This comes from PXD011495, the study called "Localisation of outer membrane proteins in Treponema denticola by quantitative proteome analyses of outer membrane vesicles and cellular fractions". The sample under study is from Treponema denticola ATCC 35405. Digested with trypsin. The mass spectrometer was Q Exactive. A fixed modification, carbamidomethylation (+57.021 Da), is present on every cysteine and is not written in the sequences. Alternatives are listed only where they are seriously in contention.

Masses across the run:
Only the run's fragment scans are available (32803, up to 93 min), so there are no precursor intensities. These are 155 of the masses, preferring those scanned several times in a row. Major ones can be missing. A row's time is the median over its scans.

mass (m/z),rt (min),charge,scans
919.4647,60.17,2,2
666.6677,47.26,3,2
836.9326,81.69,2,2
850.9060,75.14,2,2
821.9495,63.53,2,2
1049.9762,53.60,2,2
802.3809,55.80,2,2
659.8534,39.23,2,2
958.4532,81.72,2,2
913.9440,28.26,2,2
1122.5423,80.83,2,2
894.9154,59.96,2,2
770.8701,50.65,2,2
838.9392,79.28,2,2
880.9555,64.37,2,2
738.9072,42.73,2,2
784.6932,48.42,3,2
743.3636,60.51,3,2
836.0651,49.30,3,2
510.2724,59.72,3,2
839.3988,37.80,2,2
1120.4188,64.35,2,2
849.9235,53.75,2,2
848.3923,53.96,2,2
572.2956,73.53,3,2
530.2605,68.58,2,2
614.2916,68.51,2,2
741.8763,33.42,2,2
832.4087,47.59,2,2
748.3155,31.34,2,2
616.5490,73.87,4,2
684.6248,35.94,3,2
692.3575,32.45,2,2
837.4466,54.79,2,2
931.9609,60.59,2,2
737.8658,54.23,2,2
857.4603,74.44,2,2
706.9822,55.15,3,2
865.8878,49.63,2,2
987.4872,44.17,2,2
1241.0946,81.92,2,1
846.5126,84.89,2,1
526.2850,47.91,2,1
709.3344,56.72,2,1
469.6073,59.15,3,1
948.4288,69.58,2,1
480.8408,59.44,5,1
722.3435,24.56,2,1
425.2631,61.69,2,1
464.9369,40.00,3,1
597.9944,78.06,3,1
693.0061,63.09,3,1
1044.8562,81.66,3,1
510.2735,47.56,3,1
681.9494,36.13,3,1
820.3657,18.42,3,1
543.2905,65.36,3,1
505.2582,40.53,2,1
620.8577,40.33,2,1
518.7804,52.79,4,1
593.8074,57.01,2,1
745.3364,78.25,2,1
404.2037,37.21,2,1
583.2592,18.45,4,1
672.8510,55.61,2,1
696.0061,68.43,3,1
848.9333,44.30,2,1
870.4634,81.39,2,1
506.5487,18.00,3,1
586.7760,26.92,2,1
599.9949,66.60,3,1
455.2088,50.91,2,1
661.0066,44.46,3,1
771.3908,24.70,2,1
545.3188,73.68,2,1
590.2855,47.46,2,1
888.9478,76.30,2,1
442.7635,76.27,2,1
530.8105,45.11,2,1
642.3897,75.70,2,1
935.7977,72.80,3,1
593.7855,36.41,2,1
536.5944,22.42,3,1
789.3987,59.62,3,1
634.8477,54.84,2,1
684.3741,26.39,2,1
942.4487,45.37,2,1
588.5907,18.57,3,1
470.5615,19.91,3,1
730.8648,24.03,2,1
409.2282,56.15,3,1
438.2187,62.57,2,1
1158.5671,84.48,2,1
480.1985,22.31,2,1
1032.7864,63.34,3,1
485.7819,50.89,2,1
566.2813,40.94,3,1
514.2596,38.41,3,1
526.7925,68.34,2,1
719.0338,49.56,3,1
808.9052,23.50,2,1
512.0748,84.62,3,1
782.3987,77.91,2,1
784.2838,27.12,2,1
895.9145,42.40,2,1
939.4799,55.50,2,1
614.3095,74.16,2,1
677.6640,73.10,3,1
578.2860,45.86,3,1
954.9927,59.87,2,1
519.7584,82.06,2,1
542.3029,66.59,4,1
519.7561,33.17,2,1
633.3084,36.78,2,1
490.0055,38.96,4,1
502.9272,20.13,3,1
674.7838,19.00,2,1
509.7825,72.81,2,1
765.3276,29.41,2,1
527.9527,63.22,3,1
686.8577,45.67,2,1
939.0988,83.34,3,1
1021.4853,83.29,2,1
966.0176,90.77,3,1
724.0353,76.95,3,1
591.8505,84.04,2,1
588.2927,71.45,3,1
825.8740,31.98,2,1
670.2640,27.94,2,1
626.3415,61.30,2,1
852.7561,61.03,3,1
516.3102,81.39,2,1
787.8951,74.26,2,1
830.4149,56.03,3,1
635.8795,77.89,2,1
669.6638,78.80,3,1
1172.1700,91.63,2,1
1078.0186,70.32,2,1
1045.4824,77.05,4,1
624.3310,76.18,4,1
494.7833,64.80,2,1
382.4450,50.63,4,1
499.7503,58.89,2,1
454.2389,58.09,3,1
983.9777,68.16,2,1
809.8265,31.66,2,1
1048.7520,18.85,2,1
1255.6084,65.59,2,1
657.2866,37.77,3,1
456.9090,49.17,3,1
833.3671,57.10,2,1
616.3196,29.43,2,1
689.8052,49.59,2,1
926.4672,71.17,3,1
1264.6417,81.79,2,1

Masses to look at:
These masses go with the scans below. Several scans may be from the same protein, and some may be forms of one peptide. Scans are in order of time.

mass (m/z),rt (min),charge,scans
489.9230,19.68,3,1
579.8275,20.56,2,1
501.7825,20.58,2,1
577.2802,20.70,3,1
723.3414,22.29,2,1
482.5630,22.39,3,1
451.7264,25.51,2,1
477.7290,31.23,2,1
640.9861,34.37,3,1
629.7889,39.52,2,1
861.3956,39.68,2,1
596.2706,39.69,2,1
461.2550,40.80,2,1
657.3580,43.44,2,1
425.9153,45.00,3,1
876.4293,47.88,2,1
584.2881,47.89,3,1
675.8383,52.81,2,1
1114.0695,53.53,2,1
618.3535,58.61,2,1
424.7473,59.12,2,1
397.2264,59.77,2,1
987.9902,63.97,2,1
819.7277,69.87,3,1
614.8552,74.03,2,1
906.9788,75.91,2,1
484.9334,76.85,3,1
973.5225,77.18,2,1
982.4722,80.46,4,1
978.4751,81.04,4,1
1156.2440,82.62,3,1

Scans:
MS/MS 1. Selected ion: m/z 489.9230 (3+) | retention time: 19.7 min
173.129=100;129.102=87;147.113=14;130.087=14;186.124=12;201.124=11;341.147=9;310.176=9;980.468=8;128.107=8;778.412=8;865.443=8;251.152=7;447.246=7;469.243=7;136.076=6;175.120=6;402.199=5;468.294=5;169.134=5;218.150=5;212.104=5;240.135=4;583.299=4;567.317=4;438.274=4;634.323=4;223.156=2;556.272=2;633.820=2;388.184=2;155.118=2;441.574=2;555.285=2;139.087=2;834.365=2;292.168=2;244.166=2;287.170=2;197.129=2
Candidate sequences: {"TVTGKDSPNEKYK at M+1": 0.99}
Source protein: Antigen, putative (TDE_2242, Q73KH6)
Peak assignments:
ion	m/z
y(1)-H2O	129.102
y(1)-NH3	130.087
imm(Y)	136.076
y(1)	147.113
a(2)	173.129
internal GK	186.124
b(2)	201.124
internal PN	212.104
internal TGK	287.170
y(2)-H2O	292.168
y(2)	310.176
internal PNE	341.147
internal GKDS	388.184
internal TGKD	402.199
y(3)	438.274
internal PNEK	469.243
y(4)	567.317
y(10)^2	583.299
y(11)^2	633.820
y(11)^2 M+1	634.323
y(6)	778.412
y(7)	865.443
y(8)	980.468

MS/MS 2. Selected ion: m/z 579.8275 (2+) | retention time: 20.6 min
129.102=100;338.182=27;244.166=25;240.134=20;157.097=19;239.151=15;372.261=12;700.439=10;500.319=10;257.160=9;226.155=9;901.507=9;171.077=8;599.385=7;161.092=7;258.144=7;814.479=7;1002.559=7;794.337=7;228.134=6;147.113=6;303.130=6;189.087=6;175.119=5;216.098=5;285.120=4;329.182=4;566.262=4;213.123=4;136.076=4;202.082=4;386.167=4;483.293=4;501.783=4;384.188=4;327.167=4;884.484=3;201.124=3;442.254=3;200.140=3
Candidate sequences: {"GVTSNTVQKPK": 0.99}
Source protein: Sporulation related repeat protein (TDE_1639, Q73M70)
Peak assignments:
ion	m/z
a(2)	129.102
y(1)	147.113
b(2)	157.097
internal TS-CO	161.092
internal TS-H2O	171.077
internal TS	189.087
internal VQ-CO	200.140
internal VT	201.124
internal SN	202.082
internal NT	216.098
y(2)-H2O	226.155
internal VQ	228.134
b(3)-H2O	240.134
y(2)	244.166
internal QK	257.160
b(3)	258.144
internal TSN-H2O	285.120
internal TSN	303.130
b(4)-H2O	327.167
internal TVQ	329.182
y(3)	372.261
y(8)-H2O^2	442.254
y(4)-NH3	483.293
y(4)	500.319
y(9)^2	501.783
y(5)	599.385
y(6)	700.439
y(7)	814.479
y(8)-NH3	884.484
y(8)	901.507
y(9)	1002.559

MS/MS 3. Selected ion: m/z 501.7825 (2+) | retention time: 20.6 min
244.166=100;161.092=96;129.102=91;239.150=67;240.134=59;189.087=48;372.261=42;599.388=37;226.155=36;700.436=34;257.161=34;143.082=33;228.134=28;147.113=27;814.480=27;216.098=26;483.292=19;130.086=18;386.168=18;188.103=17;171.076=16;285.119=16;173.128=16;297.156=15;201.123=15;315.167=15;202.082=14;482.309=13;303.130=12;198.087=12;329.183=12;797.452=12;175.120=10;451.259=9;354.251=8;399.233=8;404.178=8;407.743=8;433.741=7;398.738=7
Relative to scan 2, the neutral mass is about 156.09 Da lighter. Shared peaks include scan 2's y(1), y(2), y(3), y(5), y(6) and y(7).
Candidate sequences: {"TSNTVQKPK": 0.99}
Source protein: Sporulation related repeat protein (TDE_1639, Q73M70)
Peak assignments:
ion	m/z
y(1)-H2O	129.102
y(1)-NH3	130.086
y(1)	147.113
a(2)	161.092
b(2)-H2O	171.076
internal TV-CO	173.128
internal NT-CO	188.103
b(2)	189.087
internal NT-H2O	198.087
internal TV	201.123
internal SN	202.082
internal NT	216.098
y(2)-H2O	226.155
internal VQ	228.134
y(2)	244.166
internal QK	257.161
b(3)-H2O	285.119
internal NTV-H2O	297.156
b(3)	303.130
internal NTV	315.167
internal TVQ	329.183
y(3)-H2O	354.251
y(3)	372.261
b(4)-H2O	386.168
y(7)-H2O^2	398.738
y(7)-NH3^2	399.233
b(4)	404.178
y(7)^2	407.743
y(8)^2	451.259
y(4)-H2O	482.309
y(4)-NH3	483.292
y(5)	599.388
y(6)	700.436
y(7)-NH3	797.452
y(7)	814.480

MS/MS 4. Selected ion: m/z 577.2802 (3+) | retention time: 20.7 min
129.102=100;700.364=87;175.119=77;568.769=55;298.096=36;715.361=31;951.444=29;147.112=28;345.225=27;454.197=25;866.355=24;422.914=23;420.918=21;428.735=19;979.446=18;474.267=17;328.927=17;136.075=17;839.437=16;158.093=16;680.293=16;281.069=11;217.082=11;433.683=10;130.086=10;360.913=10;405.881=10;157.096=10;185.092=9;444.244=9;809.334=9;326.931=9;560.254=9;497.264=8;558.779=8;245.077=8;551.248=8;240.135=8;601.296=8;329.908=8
Candidate sequences: none found

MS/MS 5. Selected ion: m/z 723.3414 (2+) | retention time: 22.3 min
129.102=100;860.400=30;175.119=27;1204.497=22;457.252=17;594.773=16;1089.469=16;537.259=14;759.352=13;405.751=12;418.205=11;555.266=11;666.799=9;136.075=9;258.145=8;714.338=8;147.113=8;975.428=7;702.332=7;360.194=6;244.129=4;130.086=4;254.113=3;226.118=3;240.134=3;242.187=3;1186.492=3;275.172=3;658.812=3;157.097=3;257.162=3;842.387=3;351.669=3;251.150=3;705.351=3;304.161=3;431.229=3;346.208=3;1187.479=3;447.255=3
Candidate sequences: {"LKDNDTGFHNER": 0.99}
Source protein: HD domain protein (TDE_1467, Q73MP1)
Peak assignments:
ion	m/z
y(1)	175.119
b(2)	242.187
internal KD	244.129
y(2)	304.161
y(3)	418.205
y(4)	555.266
y(11)^2	666.799
y(5)	702.332
precursor-H2O^2	714.338
y(6)	759.352
y(7)-H2O	842.387
y(7)	860.400
y(8)	975.428
y(9)	1089.469
y(10)-H2O	1186.492
y(10)-NH3	1187.479
y(10)	1204.497

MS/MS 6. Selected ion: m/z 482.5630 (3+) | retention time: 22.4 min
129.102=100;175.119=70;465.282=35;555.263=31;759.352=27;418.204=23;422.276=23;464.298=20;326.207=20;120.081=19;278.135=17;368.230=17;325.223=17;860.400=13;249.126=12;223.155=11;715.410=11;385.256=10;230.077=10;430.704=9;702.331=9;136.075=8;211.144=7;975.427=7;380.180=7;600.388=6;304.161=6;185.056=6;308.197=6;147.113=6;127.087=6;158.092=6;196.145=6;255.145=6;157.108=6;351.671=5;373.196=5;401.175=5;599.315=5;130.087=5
The same neutral mass as scan 5, in a different charge state and at about the same time. Shared peaks include that scan's y(1), y(2), y(3), y(4), y(5), y(6), y(7) and y(8).
Candidate sequences: {"LKDNDTGFHNER": 0.98}
Source protein: HD domain protein (TDE_1467, Q73MP1)
Peak assignments:
ion	m/z
imm(F)	120.081
y(1)-H2O	157.108
y(1)-NH3	158.092
y(1)	175.119
internal DN	230.077
y(4)^2	278.135
y(2)	304.161
y(5)^2	351.671
y(6)^2	380.180
y(3)-NH3	401.175
y(3)	418.204
y(7)^2	430.704
y(4)	555.263
y(5)	702.331
y(6)	759.352
y(7)	860.400
y(8)	975.427

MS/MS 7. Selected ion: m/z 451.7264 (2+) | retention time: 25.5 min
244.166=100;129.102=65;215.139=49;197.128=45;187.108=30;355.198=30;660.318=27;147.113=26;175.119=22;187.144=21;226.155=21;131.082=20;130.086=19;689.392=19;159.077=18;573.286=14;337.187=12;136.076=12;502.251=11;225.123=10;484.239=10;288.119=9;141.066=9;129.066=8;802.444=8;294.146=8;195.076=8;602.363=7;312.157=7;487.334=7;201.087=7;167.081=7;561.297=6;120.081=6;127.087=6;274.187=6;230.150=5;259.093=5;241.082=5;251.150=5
Candidate sequences: {"ELSAEEPK": 0.99}
Source protein: Antigen, putative (TDE_2242, Q73KH6)
Peak assignments:
ion	m/z
y(1)-H2O	129.102
y(1)-NH3	130.086
internal SA-CO	131.082
internal SA-H2O	141.066
y(1)	147.113
internal SA	159.077
internal AE	201.087
a(2)	215.139
b(2)-H2O	225.123
y(2)-H2O	226.155
internal EE-H2O	241.082
y(2)	244.166
internal EE	259.093
internal SAE	288.119
b(3)-H2O	312.157
y(3)-H2O	355.198
y(4)-H2O	484.239
y(4)	502.251
y(5)	573.286
y(6)	660.318

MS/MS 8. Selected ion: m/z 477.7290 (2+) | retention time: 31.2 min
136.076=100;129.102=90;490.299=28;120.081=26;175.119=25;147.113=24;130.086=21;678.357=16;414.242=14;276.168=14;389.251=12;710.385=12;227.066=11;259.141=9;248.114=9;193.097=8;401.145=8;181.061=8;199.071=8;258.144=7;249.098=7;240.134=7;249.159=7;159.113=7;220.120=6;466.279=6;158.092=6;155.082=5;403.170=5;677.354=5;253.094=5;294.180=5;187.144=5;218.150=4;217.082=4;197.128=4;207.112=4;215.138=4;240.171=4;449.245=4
Candidate sequences: {"EDGYTITR": 0.99}
Source protein: Antigen, putative (TDE_2242, Q73KH6)
Peak assignments:
ion	m/z
imm(Y)	136.076
y(1)-NH3	158.092
y(1)	175.119
a(2)	217.082
b(2)-H2O	227.066
y(2)-NH3	259.141
y(2)	276.168
y(3)	389.251
y(4)	490.299
y(6)	710.385

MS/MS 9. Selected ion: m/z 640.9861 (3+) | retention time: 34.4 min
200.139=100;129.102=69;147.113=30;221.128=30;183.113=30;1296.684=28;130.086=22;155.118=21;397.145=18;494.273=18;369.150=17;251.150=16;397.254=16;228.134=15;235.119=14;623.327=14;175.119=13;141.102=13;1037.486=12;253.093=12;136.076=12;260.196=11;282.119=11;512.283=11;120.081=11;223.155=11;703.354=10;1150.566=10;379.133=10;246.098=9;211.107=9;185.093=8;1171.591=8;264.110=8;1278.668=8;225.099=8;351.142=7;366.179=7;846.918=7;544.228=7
Candidate sequences: {"NLDGSHPSETEIKDHIK at M+1": 0.90}
Source protein: Antigen, putative (TDE_2242, Q73KH6)
Peak assignments:
ion	m/z
y(1)-H2O	129.102
y(1)-NH3	130.086
y(1)	147.113
a(2)	200.139
b(2)-NH3	211.107
b(2)	228.134
y(2)	260.196
internal GSH-H2O	264.110
internal GSH	282.119
internal DHI	366.179
internal DGSH	397.145
y(3)	397.254
y(4)-H2O	494.273
y(4)	512.283
internal PSETE	544.228
y(15)^2	846.918
y(11)-H2O	1278.668
y(11)	1296.684

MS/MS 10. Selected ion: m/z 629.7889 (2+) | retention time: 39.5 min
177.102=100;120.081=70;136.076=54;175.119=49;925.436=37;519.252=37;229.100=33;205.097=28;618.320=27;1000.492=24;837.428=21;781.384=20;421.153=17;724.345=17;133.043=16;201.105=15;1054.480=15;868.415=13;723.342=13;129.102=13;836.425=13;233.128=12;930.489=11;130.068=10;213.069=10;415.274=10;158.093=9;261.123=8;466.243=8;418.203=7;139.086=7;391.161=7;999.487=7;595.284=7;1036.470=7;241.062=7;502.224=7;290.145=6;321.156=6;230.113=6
Candidate sequences: {"GFEGSYVTQDR": 0.99}
Source protein: Sporulation related repeat protein (TDE_1639, Q73M70)
Peak assignments:
ion	m/z
imm(F)	120.081
imm(Y)	136.076
y(1)-NH3	158.093
y(1)	175.119
a(2)	177.102
b(2)	205.097
internal TQ	230.113
y(2)	290.145
b(4)	391.161
y(3)	418.203
y(4)-NH3	502.224
y(4)	519.252
y(5)	618.320
y(6)	781.384
y(7)	868.415
y(8)	925.436
y(9)-H2O	1036.470
y(9)	1054.480

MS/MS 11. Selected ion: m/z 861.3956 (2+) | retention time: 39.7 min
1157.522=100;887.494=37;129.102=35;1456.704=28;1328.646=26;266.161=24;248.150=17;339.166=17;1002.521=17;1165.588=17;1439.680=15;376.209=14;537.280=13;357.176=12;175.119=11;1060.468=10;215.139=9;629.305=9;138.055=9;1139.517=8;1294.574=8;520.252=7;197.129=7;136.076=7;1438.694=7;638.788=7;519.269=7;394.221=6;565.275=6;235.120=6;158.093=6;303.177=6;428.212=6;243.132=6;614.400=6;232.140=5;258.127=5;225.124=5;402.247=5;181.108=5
Candidate sequences: {"EINAHPSQSEYSFGR": 0.99}
Source protein: Antigen, putative (TDE_2242, Q73KH6)
Peak assignments:
ion	m/z
imm(Y)	136.076
y(1)-NH3	158.093
y(1)	175.119
a(2)	215.139
b(2)-H2O	225.124
y(2)	232.140
internal HP	235.120
b(2)	243.132
b(3)-H2O	339.166
b(3)	357.176
b(4)	428.212
a(5)	537.280
b(5)	565.275
y(5)	629.305
y(11)-H2O^2	638.788
y(9)	1060.468
y(10)-H2O	1139.517
y(10)	1157.522
y(11)	1294.574
Probably mixed in: HKQYYDGSEIVVAGR, charge 2, m/z 861.43; its peaks: b(2) 266.161, y(3) 303.177, b(3) 394.221, y(4) 402.247, y(6) 614.400, y(9) 887.494, y(10) 1002.521, y(11) 1165.588, y(12) 1328.646, y(13) 1456.704

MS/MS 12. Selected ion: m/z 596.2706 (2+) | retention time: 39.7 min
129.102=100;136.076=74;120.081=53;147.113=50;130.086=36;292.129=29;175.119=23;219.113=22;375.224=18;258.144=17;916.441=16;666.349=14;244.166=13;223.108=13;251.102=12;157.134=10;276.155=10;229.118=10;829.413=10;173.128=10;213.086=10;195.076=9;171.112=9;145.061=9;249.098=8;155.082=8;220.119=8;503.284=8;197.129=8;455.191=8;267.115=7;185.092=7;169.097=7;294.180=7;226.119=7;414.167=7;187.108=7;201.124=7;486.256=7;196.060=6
Candidate sequences: {"SGMSYYQVEK": 0.99}
Source protein: Antigen, putative (TDE_2242, Q73KH6)
Peak assignments:
ion	m/z
y(1)-H2O	129.102
y(1)-NH3	130.086
imm(Y)	136.076
b(2)	145.061
y(1)	147.113
y(2)-H2O	258.144
y(2)	276.155
y(3)	375.224
internal SYY	414.167
internal YYQ	455.191
y(4)-NH3	486.256
y(4)	503.284
y(5)	666.349
y(6)	829.413
y(7)	916.441

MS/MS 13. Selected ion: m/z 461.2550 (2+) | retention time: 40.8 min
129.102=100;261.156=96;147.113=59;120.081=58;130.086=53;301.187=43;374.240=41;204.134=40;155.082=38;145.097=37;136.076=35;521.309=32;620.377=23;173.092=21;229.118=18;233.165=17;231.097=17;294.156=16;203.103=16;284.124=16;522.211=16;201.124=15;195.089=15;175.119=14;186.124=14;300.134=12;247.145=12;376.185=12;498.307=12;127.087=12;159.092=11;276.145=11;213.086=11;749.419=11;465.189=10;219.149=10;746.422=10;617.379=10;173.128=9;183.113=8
Candidate sequences: {"ATEVFIGGK": 0.99}
Source protein: Antigen, putative (TDE_2242, Q73KH6)
Peak assignments:
ion	m/z
imm(F)	120.081
y(1)-H2O	129.102
y(1)-NH3	130.086
a(2)	145.097
y(1)	147.113
b(2)-H2O	155.082
b(2)	173.092
y(2)-H2O	186.124
internal EV-CO	201.124
internal TE-CO	203.103
y(2)	204.134
internal TE-H2O	213.086
internal VF-CO	219.149
internal EV	229.118
internal TE	231.097
internal VF	247.145
y(3)	261.156
b(3)-H2O	284.124
y(4)	374.240
internal EVF	376.185
y(5)	521.309
y(6)	620.377
y(7)	749.419

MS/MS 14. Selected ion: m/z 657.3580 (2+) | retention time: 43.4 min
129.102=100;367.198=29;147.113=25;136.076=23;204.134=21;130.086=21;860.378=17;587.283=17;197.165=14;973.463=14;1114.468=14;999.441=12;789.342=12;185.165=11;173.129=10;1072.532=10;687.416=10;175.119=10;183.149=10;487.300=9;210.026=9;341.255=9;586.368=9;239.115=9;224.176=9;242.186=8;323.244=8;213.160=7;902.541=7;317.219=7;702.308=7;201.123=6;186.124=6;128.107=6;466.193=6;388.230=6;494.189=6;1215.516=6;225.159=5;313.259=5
Candidate sequences: {"KLVIASDGYYGK": 0.99}
Source protein: Antigen, putative (TDE_2242, Q73KH6)
Peak assignments:
ion	m/z
y(1)-H2O	129.102
y(1)-NH3	130.086
imm(Y)	136.076
y(1)	147.113
internal LV-CO	185.165
y(2)-H2O	186.124
y(2)	204.134
internal LV	213.160
b(2)-H2O	224.176
b(2)-NH3	225.159
b(2)	242.186
a(3)	313.259
b(3)-H2O	323.244
b(3)	341.255
y(3)	367.198
y(5)	587.283
y(6)	702.308
y(7)	789.342
y(8)	860.378
y(9)	973.463
y(10)	1072.532

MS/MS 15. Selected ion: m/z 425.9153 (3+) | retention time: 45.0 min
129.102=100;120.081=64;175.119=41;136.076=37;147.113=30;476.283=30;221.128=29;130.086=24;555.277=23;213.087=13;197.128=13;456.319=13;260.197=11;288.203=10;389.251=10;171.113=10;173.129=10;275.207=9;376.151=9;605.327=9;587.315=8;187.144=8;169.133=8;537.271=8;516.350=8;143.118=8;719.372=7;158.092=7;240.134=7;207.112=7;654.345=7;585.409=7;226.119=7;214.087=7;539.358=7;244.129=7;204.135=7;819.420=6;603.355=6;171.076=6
Candidate sequences: {"IGTPDYILQKK": 0.70, "other": 0.30}
Source protein: HD domain protein (TDE_1467, Q73MP1), if the peptide is right
Peak assignments:
ion	m/z
y(1)-H2O	129.102
y(1)-NH3	130.086
imm(Y)	136.076
a(2)	143.118
y(1)	147.113
b(2)	171.113
y(2)	275.207
y(4)	516.350
Probably mixed in: ESIKDVESTIR, charge 3, m/z 426.23; its peaks: y(1) 175.119, y(2) 288.203, y(3) 389.251, y(4) 476.283, y(5) 605.327, y(7) 819.420

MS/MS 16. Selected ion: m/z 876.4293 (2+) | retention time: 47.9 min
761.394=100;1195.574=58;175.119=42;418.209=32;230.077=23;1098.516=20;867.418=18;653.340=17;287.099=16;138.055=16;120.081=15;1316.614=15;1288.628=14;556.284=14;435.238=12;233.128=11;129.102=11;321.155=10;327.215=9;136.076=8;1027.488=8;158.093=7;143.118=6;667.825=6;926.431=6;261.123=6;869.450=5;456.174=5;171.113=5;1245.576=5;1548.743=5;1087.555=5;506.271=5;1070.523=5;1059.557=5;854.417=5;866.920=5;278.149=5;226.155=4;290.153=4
Candidate sequences: {"NDGLRPATSGEFAPYR at M+1": 0.99}
Source protein: Antigen, putative (TDE_2242, Q73KH6)
Peak assignments:
ion	m/z
imm(F)	120.081
imm(Y)	136.076
internal GL-CO	143.118
y(1)-NH3	158.093
internal GL	171.113
y(1)	175.119
b(2)	230.077
internal PY-CO	233.128
internal PY	261.123
b(3)	287.099
y(2)-NH3	321.155
internal GLR	327.215
y(3)-NH3	418.209
y(3)	435.238
y(4)	506.271
b(5)	556.284
b(6)	653.340
y(12)-NH3^2	667.825
y(14)^2	761.394
precursor-H2O^2	866.920
precursor-NH3^2	867.418
y(8)	926.431
y(9)	1027.488
a(11)	1070.523
b(11)	1098.516
y(11)	1195.574
b(12)	1245.576
a(13)	1288.628
b(13)	1316.614

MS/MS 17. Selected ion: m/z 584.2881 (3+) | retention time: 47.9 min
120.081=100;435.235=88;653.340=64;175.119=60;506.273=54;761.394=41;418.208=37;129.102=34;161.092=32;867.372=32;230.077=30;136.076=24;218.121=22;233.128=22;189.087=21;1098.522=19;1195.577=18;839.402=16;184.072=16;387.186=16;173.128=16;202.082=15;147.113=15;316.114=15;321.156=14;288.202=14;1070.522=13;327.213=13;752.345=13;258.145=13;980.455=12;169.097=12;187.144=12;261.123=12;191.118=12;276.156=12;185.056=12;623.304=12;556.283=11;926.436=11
Candidate sequences: {"NDGLRPATSGEFAPYR": 0.99}
Source protein: Antigen, putative (TDE_2242, Q73KH6)
Peak assignments:
ion	m/z
imm(F)	120.081
imm(Y)	136.076
internal PA	169.097
y(1)	175.119
a(2)	202.082
y(3)^2	218.121
b(2)	230.077
internal PY-CO	233.128
internal PY	261.123
y(2)-NH3	321.156
internal GLR	327.213
y(3)-NH3	418.208
y(3)	435.235
y(4)	506.273
b(5)	556.283
b(6)	653.340
y(14)^2	761.394
y(7)	839.402
y(8)	926.436
a(11)	1070.522
b(11)	1098.522
y(11)	1195.577
Probably mixed in: TSIDEAFEEK, charge 2, m/z 584.77; its peaks: y(1) 147.113, b(2) 189.087, y(2) 276.156, y(5) 623.304, y(6) 752.345, y(7) 867.372, y(8) 980.455

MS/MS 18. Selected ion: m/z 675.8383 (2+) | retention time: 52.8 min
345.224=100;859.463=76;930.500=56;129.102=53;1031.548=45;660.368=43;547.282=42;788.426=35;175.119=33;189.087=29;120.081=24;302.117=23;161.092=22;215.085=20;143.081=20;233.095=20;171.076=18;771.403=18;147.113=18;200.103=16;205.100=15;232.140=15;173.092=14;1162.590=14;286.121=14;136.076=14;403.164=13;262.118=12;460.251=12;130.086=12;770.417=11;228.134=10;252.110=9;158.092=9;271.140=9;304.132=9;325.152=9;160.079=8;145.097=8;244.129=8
Candidate sequences: {"STMTAAQISDLGR": 0.99}
Source protein: Sporulation related repeat protein (TDE_1639, Q73M70)
Peak assignments:
ion	m/z
internal AA	143.081
internal TA-CO	145.097
y(1)-NH3	158.092
a(2)	161.092
b(2)-H2O	171.076
internal TA	173.092
y(1)	175.119
b(2)	189.087
internal AQ	200.103
internal TM-CO	205.100
internal TM-H2O	215.085
y(2)	232.140
internal TM	233.095
internal TAA	244.129
internal AAQ	271.140
internal MTA-H2O	286.121
b(3)-H2O	302.117
internal MTA	304.132
y(3)	345.224
b(4)-H2O	403.164
y(4)	460.251
y(5)	547.282
y(6)	660.368
y(7)-H2O	770.417
y(7)-NH3	771.403
y(7)	788.426
y(8)	859.463
y(9)	930.500
y(10)	1031.548
y(11)	1162.590

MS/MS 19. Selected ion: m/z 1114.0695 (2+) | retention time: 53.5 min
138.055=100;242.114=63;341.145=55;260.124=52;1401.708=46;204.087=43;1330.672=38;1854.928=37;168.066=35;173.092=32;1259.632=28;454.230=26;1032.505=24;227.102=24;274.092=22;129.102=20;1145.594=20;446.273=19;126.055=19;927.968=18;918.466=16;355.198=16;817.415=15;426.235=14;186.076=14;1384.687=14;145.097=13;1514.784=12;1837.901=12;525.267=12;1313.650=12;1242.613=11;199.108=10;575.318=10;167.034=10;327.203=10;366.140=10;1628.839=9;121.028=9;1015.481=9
Candidate sequences: {"TASLPENLAANLNTNQEGNKK": 0.99}
Source protein: Sporulation related repeat protein (TDE_1639, Q73M70)
Peak assignments:
ion	m/z
y(1)-H2O	129.102
a(2)	145.097
b(2)	173.092
internal PE-CO	199.108
internal PE	227.102
b(3)-H2O	242.114
b(3)	260.124
internal PEN	341.145
b(4)-H2O	355.198
y(4)	446.273
internal LPEN	454.230
internal PENLA	525.267
y(5)	575.318
y(7)	817.415
y(8)	918.466
y(17)^2	927.968
y(9)-NH3	1015.481
y(9)	1032.505
y(10)	1145.594
y(11)-NH3	1242.613
y(11)	1259.632
y(12)-NH3	1313.650
y(12)	1330.672
y(13)-NH3	1384.687
y(13)	1401.708
y(14)	1514.784
y(15)	1628.839
y(17)-NH3	1837.901
y(17)	1854.928

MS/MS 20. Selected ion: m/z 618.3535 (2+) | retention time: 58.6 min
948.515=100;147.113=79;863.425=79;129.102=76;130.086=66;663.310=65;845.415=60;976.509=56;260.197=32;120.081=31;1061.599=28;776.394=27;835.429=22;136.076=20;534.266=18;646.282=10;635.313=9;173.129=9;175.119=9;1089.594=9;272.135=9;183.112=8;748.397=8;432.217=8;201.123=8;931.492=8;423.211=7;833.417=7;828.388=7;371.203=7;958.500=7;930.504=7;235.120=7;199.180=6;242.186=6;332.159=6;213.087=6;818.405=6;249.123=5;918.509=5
Candidate sequences: {"RDVYELSLIK": 0.99}
Source protein: gamma-glutamyl-gamma-aminobutyrate hydrolase (TDE_0444, Q73QJ9)
Peak assignments:
ion	m/z
y(1)-H2O	129.102
y(1)-NH3	130.086
imm(Y)	136.076
y(1)	147.113
internal LS-CO	173.129
internal LS-H2O	183.112
internal LS	201.123
y(2)-H2O	242.186
y(2)	260.197
b(2)	272.135
b(5)^2	332.159
b(3)	371.203
b(7)-H2O^2	423.211
b(7)^2	432.217
b(4)	534.266
a(5)	635.313
b(5)-NH3	646.282
b(5)	663.310
a(6)	748.397
b(6)	776.394
a(7)	835.429
b(7)-H2O	845.415
b(7)	863.425
a(8)	948.515
b(8)-H2O	958.500
b(8)	976.509
a(9)	1061.599
b(9)	1089.594

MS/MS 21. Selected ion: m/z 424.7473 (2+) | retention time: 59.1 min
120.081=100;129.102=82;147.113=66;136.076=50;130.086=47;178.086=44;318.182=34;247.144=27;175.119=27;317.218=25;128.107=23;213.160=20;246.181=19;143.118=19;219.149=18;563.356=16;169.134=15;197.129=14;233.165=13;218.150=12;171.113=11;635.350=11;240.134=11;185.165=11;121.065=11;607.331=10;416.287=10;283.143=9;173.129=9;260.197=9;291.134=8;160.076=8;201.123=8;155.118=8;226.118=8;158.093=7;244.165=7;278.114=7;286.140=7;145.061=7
Candidate sequences: {"DGIFVAVK": 0.90}
Source protein: Antigen, putative (TDE_2242, Q73KH6)
Peak assignments:
ion	m/z
imm(F)	120.081
y(1)-H2O	129.102
y(1)-NH3	130.086
a(2)	145.061
y(1)	147.113
y(2)	246.181
b(3)	286.140
y(3)	317.218
internal GIF	318.182
y(4)	416.287
y(5)	563.356

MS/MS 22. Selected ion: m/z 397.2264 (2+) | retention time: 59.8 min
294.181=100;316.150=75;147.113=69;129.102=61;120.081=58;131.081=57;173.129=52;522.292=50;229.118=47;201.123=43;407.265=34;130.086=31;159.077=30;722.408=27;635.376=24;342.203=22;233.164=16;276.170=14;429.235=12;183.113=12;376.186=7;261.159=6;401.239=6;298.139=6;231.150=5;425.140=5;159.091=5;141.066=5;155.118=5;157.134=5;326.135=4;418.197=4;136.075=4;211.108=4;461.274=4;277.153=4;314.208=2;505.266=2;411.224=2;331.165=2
Candidate sequences: {"ASLDLFK": 0.99}
Source protein: gamma-glutamyl-gamma-aminobutyrate hydrolase (TDE_0444, Q73QJ9)
Peak assignments:
ion	m/z
imm(F)	120.081
y(1)-H2O	129.102
y(1)-NH3	130.086
a(2)	131.081
b(2)-H2O	141.066
y(1)	147.113
b(2)	159.077
internal SL-CO	173.129
internal SL-H2O	183.113
internal SL	201.123
internal LD	229.118
internal LF-CO	233.164
internal LF	261.159
y(2)-H2O	276.170
y(2)-NH3	277.153
y(2)	294.181
internal SLD-H2O	298.139
internal SLD	316.150
internal LDL	342.203
internal DLF	376.186
y(3)	407.265
internal SLDL	429.235
y(4)-NH3	505.266
y(4)	522.292
y(5)	635.376
y(6)	722.408

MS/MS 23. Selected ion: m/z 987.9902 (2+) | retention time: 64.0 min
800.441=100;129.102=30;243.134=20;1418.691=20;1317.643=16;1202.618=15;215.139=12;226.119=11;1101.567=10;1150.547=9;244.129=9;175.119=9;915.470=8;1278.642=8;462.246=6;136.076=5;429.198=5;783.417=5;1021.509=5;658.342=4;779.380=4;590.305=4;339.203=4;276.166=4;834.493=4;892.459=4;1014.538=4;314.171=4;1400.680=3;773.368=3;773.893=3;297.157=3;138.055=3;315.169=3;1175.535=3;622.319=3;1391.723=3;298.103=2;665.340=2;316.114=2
Candidate sequences: {"IEADKTDTSVDPLQWTR": 0.99}
Source protein: Sporulation related repeat protein (TDE_1639, Q73M70)
Peak assignments:
ion	m/z
y(1)	175.119
a(2)	215.139
b(2)	243.134
internal DK	244.129
y(2)	276.166
internal EAD-H2O	298.103
b(3)	314.171
internal ADK	315.169
internal EAD	316.114
internal PLQ	339.203
b(4)	429.198
y(3)	462.246
y(4)	590.305
b(6)	658.342
b(7)	773.368
y(13)^2	773.893
y(6)-NH3	783.417
y(6)	800.441
y(7)	915.470
y(8)	1014.538
y(9)	1101.567
b(11)	1175.535
y(10)	1202.618
y(11)	1317.643
y(12)-H2O	1400.680
y(12)	1418.691
Probably mixed in: ASYDM[Oxidation]IKEELNGTFAGGR, charge 2, m/z 987.97; its peaks: y(7) 665.340, y(8) 779.380, y(9) 892.459, y(10) 1021.509, y(11) 1150.547, y(12) 1278.642, y(13) 1391.723

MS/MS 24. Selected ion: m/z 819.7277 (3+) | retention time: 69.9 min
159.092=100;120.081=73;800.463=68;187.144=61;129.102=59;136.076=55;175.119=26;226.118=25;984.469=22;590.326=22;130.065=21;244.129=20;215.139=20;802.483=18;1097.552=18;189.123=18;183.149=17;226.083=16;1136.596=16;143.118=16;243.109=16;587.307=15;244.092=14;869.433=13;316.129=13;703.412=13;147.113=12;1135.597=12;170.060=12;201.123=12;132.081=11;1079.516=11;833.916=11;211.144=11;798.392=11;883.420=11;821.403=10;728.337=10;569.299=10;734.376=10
Candidate sequences: {"TIDKEFSYIWEQNKDQNQAV at M+1": 0.60, "TIDKEFSYIWEQNKDQN[Deamidated]QAV": 0.10, "TIDKEFSYIWEQN[Deamidated]KDQNQAV": 0.05, "other": 0.25}
Source protein: HD domain protein (TDE_1467, Q73MP1), if the peptide is right
Peak assignments for the first candidate:
ion	m/z
imm(F)	120.081
imm(Y)	136.076
imm(W)	159.092
a(2)	187.144
y(2)	189.123
b(2)	215.139
internal QN	243.109
internal DQ	244.092
internal DK	244.129
internal WE	316.129
b(5)-H2O	569.299
b(5)	587.307
b(6)	734.376
b(7)	821.403
b(14)-NH3^2	883.420
b(8)	984.469
b(9)	1097.552

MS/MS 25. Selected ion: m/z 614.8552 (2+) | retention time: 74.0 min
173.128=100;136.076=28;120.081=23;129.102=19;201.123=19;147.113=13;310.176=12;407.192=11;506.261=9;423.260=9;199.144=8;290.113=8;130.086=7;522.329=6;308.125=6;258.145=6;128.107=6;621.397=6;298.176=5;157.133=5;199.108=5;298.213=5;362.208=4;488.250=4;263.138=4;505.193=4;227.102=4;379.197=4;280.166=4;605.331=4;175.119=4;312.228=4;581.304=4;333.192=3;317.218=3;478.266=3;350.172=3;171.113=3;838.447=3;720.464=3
Candidate sequences: {"SLGSYVVVLYK at M+1": 0.99}
Source protein: Antigen, putative (TDE_2242, Q73KH6)
Peak assignments:
ion	m/z
y(1)-H2O	129.102
y(1)-NH3	130.086
imm(Y)	136.076
y(1)	147.113
internal LG	171.113
a(2)	173.128
internal VV	199.144
b(2)	201.123
b(3)	258.145
internal YV	263.138
internal GSY-H2O	290.113
internal VVV	298.213
internal GSY	308.125
y(2)	310.176
internal VVL	312.228
internal SYV	350.172
internal YVV	362.208
internal GSYV	407.192
y(3)	423.260
y(4)	522.329
y(5)	621.397
y(6)	720.464

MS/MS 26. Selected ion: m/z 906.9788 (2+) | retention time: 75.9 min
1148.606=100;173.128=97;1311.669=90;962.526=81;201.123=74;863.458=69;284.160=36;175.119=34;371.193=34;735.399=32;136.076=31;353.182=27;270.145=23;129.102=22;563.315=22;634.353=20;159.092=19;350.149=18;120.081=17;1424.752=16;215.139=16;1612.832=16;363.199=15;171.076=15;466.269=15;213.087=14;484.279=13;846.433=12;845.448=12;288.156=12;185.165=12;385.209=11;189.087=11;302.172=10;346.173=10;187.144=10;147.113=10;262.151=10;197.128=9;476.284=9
Candidate sequences: {"TVSTLYWVQTASLTSR": 0.99}
Source protein: Sporulation related repeat protein (TDE_1639, Q73M70)
Peak assignments:
ion	m/z
imm(Y)	136.076
imm(W)	159.092
internal ST-H2O	171.076
a(2)	173.128
y(1)	175.119
internal TL-CO	187.144
internal ST	189.087
internal TL-H2O	197.128
b(2)	201.123
internal TL	215.139
y(2)	262.151
b(3)-H2O	270.145
internal STL-H2O	284.160
b(3)	288.156
internal STL	302.172
y(3)-NH3	346.173
internal YW	350.149
y(3)	363.199
b(4)-H2O	371.193
y(4)	476.284
b(5)-H2O	484.279
y(5)	563.315
y(6)	634.353
y(7)	735.399
y(8)-H2O	845.448
y(8)-NH3	846.433
y(8)	863.458
y(9)	962.526
y(10)	1148.606
y(11)	1311.669
y(12)	1424.752
y(14)	1612.832

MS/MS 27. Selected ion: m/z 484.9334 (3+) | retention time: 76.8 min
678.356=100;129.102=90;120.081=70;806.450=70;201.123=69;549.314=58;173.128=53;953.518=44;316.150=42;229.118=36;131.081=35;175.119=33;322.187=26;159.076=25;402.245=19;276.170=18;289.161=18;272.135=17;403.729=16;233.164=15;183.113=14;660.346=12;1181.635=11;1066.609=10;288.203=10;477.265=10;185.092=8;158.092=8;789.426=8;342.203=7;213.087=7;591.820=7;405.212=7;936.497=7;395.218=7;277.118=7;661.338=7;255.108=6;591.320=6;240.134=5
Relative to scan 22, this peptide measures about 659.34 Da heavier. The peaks in common include scan 22's b(2). Moved by the same mass: scan 22's y(1) to 806.450 (y(6) here), y(2) to 953.518 (y(7) here), y(3) to 1066.609 (y(8) here), y(4) to 1181.635 (y(9) here).
Candidate sequences: {"ASLDLFKEFINR": 0.99}
Source protein: gamma-glutamyl-gamma-aminobutyrate hydrolase (TDE_0444, Q73QJ9)
Peak assignments:
ion	m/z
imm(F)	120.081
a(2)	131.081
y(1)-NH3	158.092
b(2)	159.076
internal SL-CO	173.128
y(1)	175.119
internal SL-H2O	183.113
internal SL	201.123
internal LD	229.118
y(2)-NH3	272.135
internal FK	276.170
internal EF	277.118
y(2)	289.161
internal SLD	316.150
internal LDL	342.203
y(6)-NH3^2	395.218
y(3)	402.245
y(6)^2	403.729
internal FKE	405.212
y(7)^2	477.265
y(4)	549.314
y(9)^2	591.320
y(9)^2 M+1	591.820
y(5)-H2O	660.346
y(5)	678.356
y(6)-NH3	789.426
y(6)	806.450
y(7)-NH3	936.497
y(7)	953.518
y(8)	1066.609
y(9)	1181.635

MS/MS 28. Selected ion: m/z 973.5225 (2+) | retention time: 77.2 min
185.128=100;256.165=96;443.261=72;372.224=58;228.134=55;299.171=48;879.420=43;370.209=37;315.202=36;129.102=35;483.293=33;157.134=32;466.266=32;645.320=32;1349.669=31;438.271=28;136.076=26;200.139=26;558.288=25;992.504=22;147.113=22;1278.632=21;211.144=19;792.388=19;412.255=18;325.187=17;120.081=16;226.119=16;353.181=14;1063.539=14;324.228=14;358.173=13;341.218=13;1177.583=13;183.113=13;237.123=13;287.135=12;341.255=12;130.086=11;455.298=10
Candidate sequences: {"IAALNIATNALSFSDAGPAK at M+1": 0.95}
Source protein: Antigen, putative (TDE_2242, Q73KH6)
Peak assignments:
ion	m/z
imm(F)	120.081
y(1)-H2O	129.102
y(1)-NH3	130.086
y(1)	147.113
a(2)	157.134
b(2)	185.128
y(2)-H2O	200.139
internal AGP	226.119
internal LN	228.134
b(3)	256.165
internal ATN	287.135
internal ALN	299.171
y(3)	315.202
internal LNI	341.218
internal ATNA	358.173
internal AALN	370.209
y(4)	372.224
internal ALNI	412.255
y(5)	443.261
a(5)	455.298
b(5)-NH3	466.266
b(5)	483.293
y(6)	558.288
y(7)	645.320
y(8)	792.388
y(9)	879.420
y(10)	992.504
y(11)	1063.539
y(12)	1177.583
y(13)	1278.632
y(14)	1349.669

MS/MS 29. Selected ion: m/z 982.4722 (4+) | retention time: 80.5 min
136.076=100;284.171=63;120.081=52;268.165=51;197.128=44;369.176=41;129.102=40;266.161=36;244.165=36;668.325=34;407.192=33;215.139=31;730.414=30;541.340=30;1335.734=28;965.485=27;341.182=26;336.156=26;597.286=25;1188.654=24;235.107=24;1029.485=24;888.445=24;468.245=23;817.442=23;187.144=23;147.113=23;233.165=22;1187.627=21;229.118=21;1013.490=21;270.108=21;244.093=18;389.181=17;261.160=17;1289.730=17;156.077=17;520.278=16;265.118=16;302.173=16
Candidate sequences: {"ITAYAPDGVVEAIEYTGEGFIMGVQFHPEMM[Oxidation]AAVHK at M+2": 0.20, "ITAYAPDGVVEAIEYTGEGFIM[Oxidation]GVQFHPEMMAAVHK at M+2": 0.20, "ITAYAPDGVVEAIEYTGEGFIMGVQFHPEM[Oxidation]MAAVHK at M+2": 0.20, "other": 0.40}
Source protein: gamma-glutamyl-gamma-aminobutyrate hydrolase (TDE_0444, Q73QJ9), if the peptide is right
Peak assignments for the first candidate:
ion	m/z
imm(F)	120.081
y(1)-H2O	129.102
imm(Y)	136.076
y(1)	147.113
a(2)	187.144
b(2)-H2O	197.128
b(2)	215.139
internal GEG	244.093
y(2)-H2O	266.161
b(3)-H2O	268.165
internal PDG	270.108
y(2)	284.171
internal TAY	336.156
internal PDGV	369.176
internal TAYA	407.192
internal PDGVV	468.245
b(5)	520.278
internal PDGVVE	597.286
b(9)	888.445
y(9)-CH4SO	965.485
y(9)	1029.485

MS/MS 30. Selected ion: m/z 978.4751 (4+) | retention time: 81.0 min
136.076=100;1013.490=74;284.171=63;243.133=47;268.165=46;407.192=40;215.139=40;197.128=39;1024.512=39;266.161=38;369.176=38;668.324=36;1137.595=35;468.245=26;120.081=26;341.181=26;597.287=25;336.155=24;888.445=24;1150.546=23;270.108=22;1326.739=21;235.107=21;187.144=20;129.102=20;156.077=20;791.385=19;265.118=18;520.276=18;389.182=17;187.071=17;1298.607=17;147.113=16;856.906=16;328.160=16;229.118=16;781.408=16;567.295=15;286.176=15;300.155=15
Candidate sequences: {"ITAYAPDGVVEAIEYTGEGFIMGVQFHPEMMAAVHK at M+2": 0.90}
Source protein: gamma-glutamyl-gamma-aminobutyrate hydrolase (TDE_0444, Q73QJ9)
Peak assignments:
ion	m/z
imm(F)	120.081
y(1)-H2O	129.102
imm(Y)	136.076
y(1)	147.113
internal GE	187.071
a(2)	187.144
b(2)-H2O	197.128
b(2)	215.139
internal VE	229.118
internal AY	235.107
internal IE	243.133
internal YT	265.118
y(2)-H2O	266.161
b(3)-H2O	268.165
internal PDG	270.108
y(2)	284.171
b(3)	286.176
internal VEA	300.155
internal TAY	336.155
internal PDGV	369.176
internal TAYA	407.192
internal PDGVV	468.245
b(5)	520.276
internal PDGVVE	597.287
y(14)^2	791.385
y(15)^2	856.906
b(9)	888.445
y(9)	1013.490
y(10)	1150.546

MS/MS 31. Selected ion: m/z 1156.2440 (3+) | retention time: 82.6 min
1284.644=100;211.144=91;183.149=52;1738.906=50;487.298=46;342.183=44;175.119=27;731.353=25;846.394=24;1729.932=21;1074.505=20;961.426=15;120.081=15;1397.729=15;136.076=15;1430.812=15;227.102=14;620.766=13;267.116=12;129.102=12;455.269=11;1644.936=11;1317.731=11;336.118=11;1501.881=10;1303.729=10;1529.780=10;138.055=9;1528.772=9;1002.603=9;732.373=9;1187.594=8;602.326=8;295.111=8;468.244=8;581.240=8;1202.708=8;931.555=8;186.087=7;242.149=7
Candidate sequences: {"MYTNADYVNSVLAAGGVPLMLPIIDDEDAIQR at M+2": 0.90}
Source protein: gamma-glutamyl-gamma-aminobutyrate hydrolase (TDE_0444, Q73QJ9)
Peak assignments:
ion	m/z
imm(Y)	136.076
y(1)	175.119
internal PL-CO	183.149
internal NA	186.087
internal PL	211.144
internal IQ	242.149
a(2)	267.116
b(2)	295.111
internal PLM	342.183
internal PLML	455.269
y(4)	487.298
b(5)	581.240
y(5)	602.326
y(7)	846.394
y(8)	961.426
y(9)	1074.505
y(10)	1187.594
y(11)	1284.644
y(12)	1397.729
y(13)	1528.772
y(13) M+1	1529.780
y(15)	1738.906

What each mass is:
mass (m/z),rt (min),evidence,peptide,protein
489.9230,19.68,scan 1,TVTGKDSPNEKYK at M+1,"Antigen, putative (Q73KH6)"
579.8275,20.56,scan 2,GVTSNTVQKPK,Sporulation related repeat protein (Q73M70)
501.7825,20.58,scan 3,TSNTVQKPK,Sporulation related repeat protein (Q73M70)
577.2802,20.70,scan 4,unlabelled,-
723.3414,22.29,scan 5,LKDNDTGFHNER,HD domain protein (Q73MP1)
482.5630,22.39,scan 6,LKDNDTGFHNER,HD domain protein (Q73MP1)
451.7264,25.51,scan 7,ELSAEEPK,"Antigen, putative (Q73KH6)"
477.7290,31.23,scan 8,EDGYTITR,"Antigen, putative (Q73KH6)"
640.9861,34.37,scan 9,NLDGSHPSETEIKDHIK at M+1,"Antigen, putative (Q73KH6)"
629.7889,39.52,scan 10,GFEGSYVTQDR,Sporulation related repeat protein (Q73M70)
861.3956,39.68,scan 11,EINAHPSQSEYSFGR,"Antigen, putative (Q73KH6)"
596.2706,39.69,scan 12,SGMSYYQVEK,"Antigen, putative (Q73KH6)"
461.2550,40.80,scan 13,ATEVFIGGK,"Antigen, putative (Q73KH6)"
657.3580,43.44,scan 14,KLVIASDGYYGK,"Antigen, putative (Q73KH6)"
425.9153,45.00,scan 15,IGTPDYILQKK (uncertain),"HD domain protein (Q73MP1), if the peptide is right"
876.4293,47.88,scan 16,NDGLRPATSGEFAPYR at M+1,"Antigen, putative (Q73KH6)"
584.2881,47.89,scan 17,NDGLRPATSGEFAPYR,"Antigen, putative (Q73KH6)"
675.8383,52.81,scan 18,STMTAAQISDLGR,Sporulation related repeat protein (Q73M70)
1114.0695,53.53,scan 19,TASLPENLAANLNTNQEGNKK,Sporulation related repeat protein (Q73M70)
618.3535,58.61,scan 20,RDVYELSLIK,gamma-glutamyl-gamma-aminobutyrate hydrolase (Q73QJ9)
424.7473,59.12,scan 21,DGIFVAVK,"Antigen, putative (Q73KH6)"
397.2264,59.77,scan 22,ASLDLFK,gamma-glutamyl-gamma-aminobutyrate hydrolase (Q73QJ9)
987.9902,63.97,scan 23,IEADKTDTSVDPLQWTR,Sporulation related repeat protein (Q73M70)
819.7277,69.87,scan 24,TIDKEFSYIWEQNKDQNQAV at M+1 (uncertain),"HD domain protein (Q73MP1), if the peptide is right"
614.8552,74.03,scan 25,SLGSYVVVLYK at M+1,"Antigen, putative (Q73KH6)"
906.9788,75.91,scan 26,TVSTLYWVQTASLTSR,Sporulation related repeat protein (Q73M70)
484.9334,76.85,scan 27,ASLDLFKEFINR,gamma-glutamyl-gamma-aminobutyrate hydrolase (Q73QJ9)
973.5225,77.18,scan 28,IAALNIATNALSFSDAGPAK at M+1,"Antigen, putative (Q73KH6)"
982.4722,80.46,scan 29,ITAYAPDGVVEAIEYTGEGFIMGVQFHPEMM[Oxidation]AAVHK at M+2 (only a guess),"gamma-glutamyl-gamma-aminobutyrate hydrolase (Q73QJ9), if the peptide is right"
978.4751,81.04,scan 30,ITAYAPDGVVEAIEYTGEGFIMGVQFHPEMMAAVHK at M+2,gamma-glutamyl-gamma-aminobutyrate hydrolase (Q73QJ9)
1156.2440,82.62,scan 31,MYTNADYVNSVLAAGGVPLMLPIIDDEDAIQR at M+2,gamma-glutamyl-gamma-aminobutyrate hydrolase (Q73QJ9)

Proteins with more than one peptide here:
- Scans 1, 7, 8, 9, 11, 12, 13, 14, 16, 17, 21, 25 and 28: 12 peptides of Antigen, putative (TDE_2242, Q73KH6). These scans cover residues 65-80, 158-172, 276-292, 411-430, 458-467, 607-627, 711-719, 728-754 and 762-773 of its 821 residues.
- Scans 2, 3, 10, 18, 19, 23 and 26: 7 peptides of Sporulation related repeat protein (TDE_1639, Q73M70). These scans cover residues 35-64, 116-136, 161-171, 193-208 and 263-273 of its 276 residues.
- Scans 20, 22, 27, 30 and 31: 5 peptides of gamma-glutamyl-gamma-aminobutyrate hydrolase (TDE_0444, Q73QJ9). These scans cover residues 27-58, 94-103 and 193-240 of its 241 residues. Scan 29 may belong here too.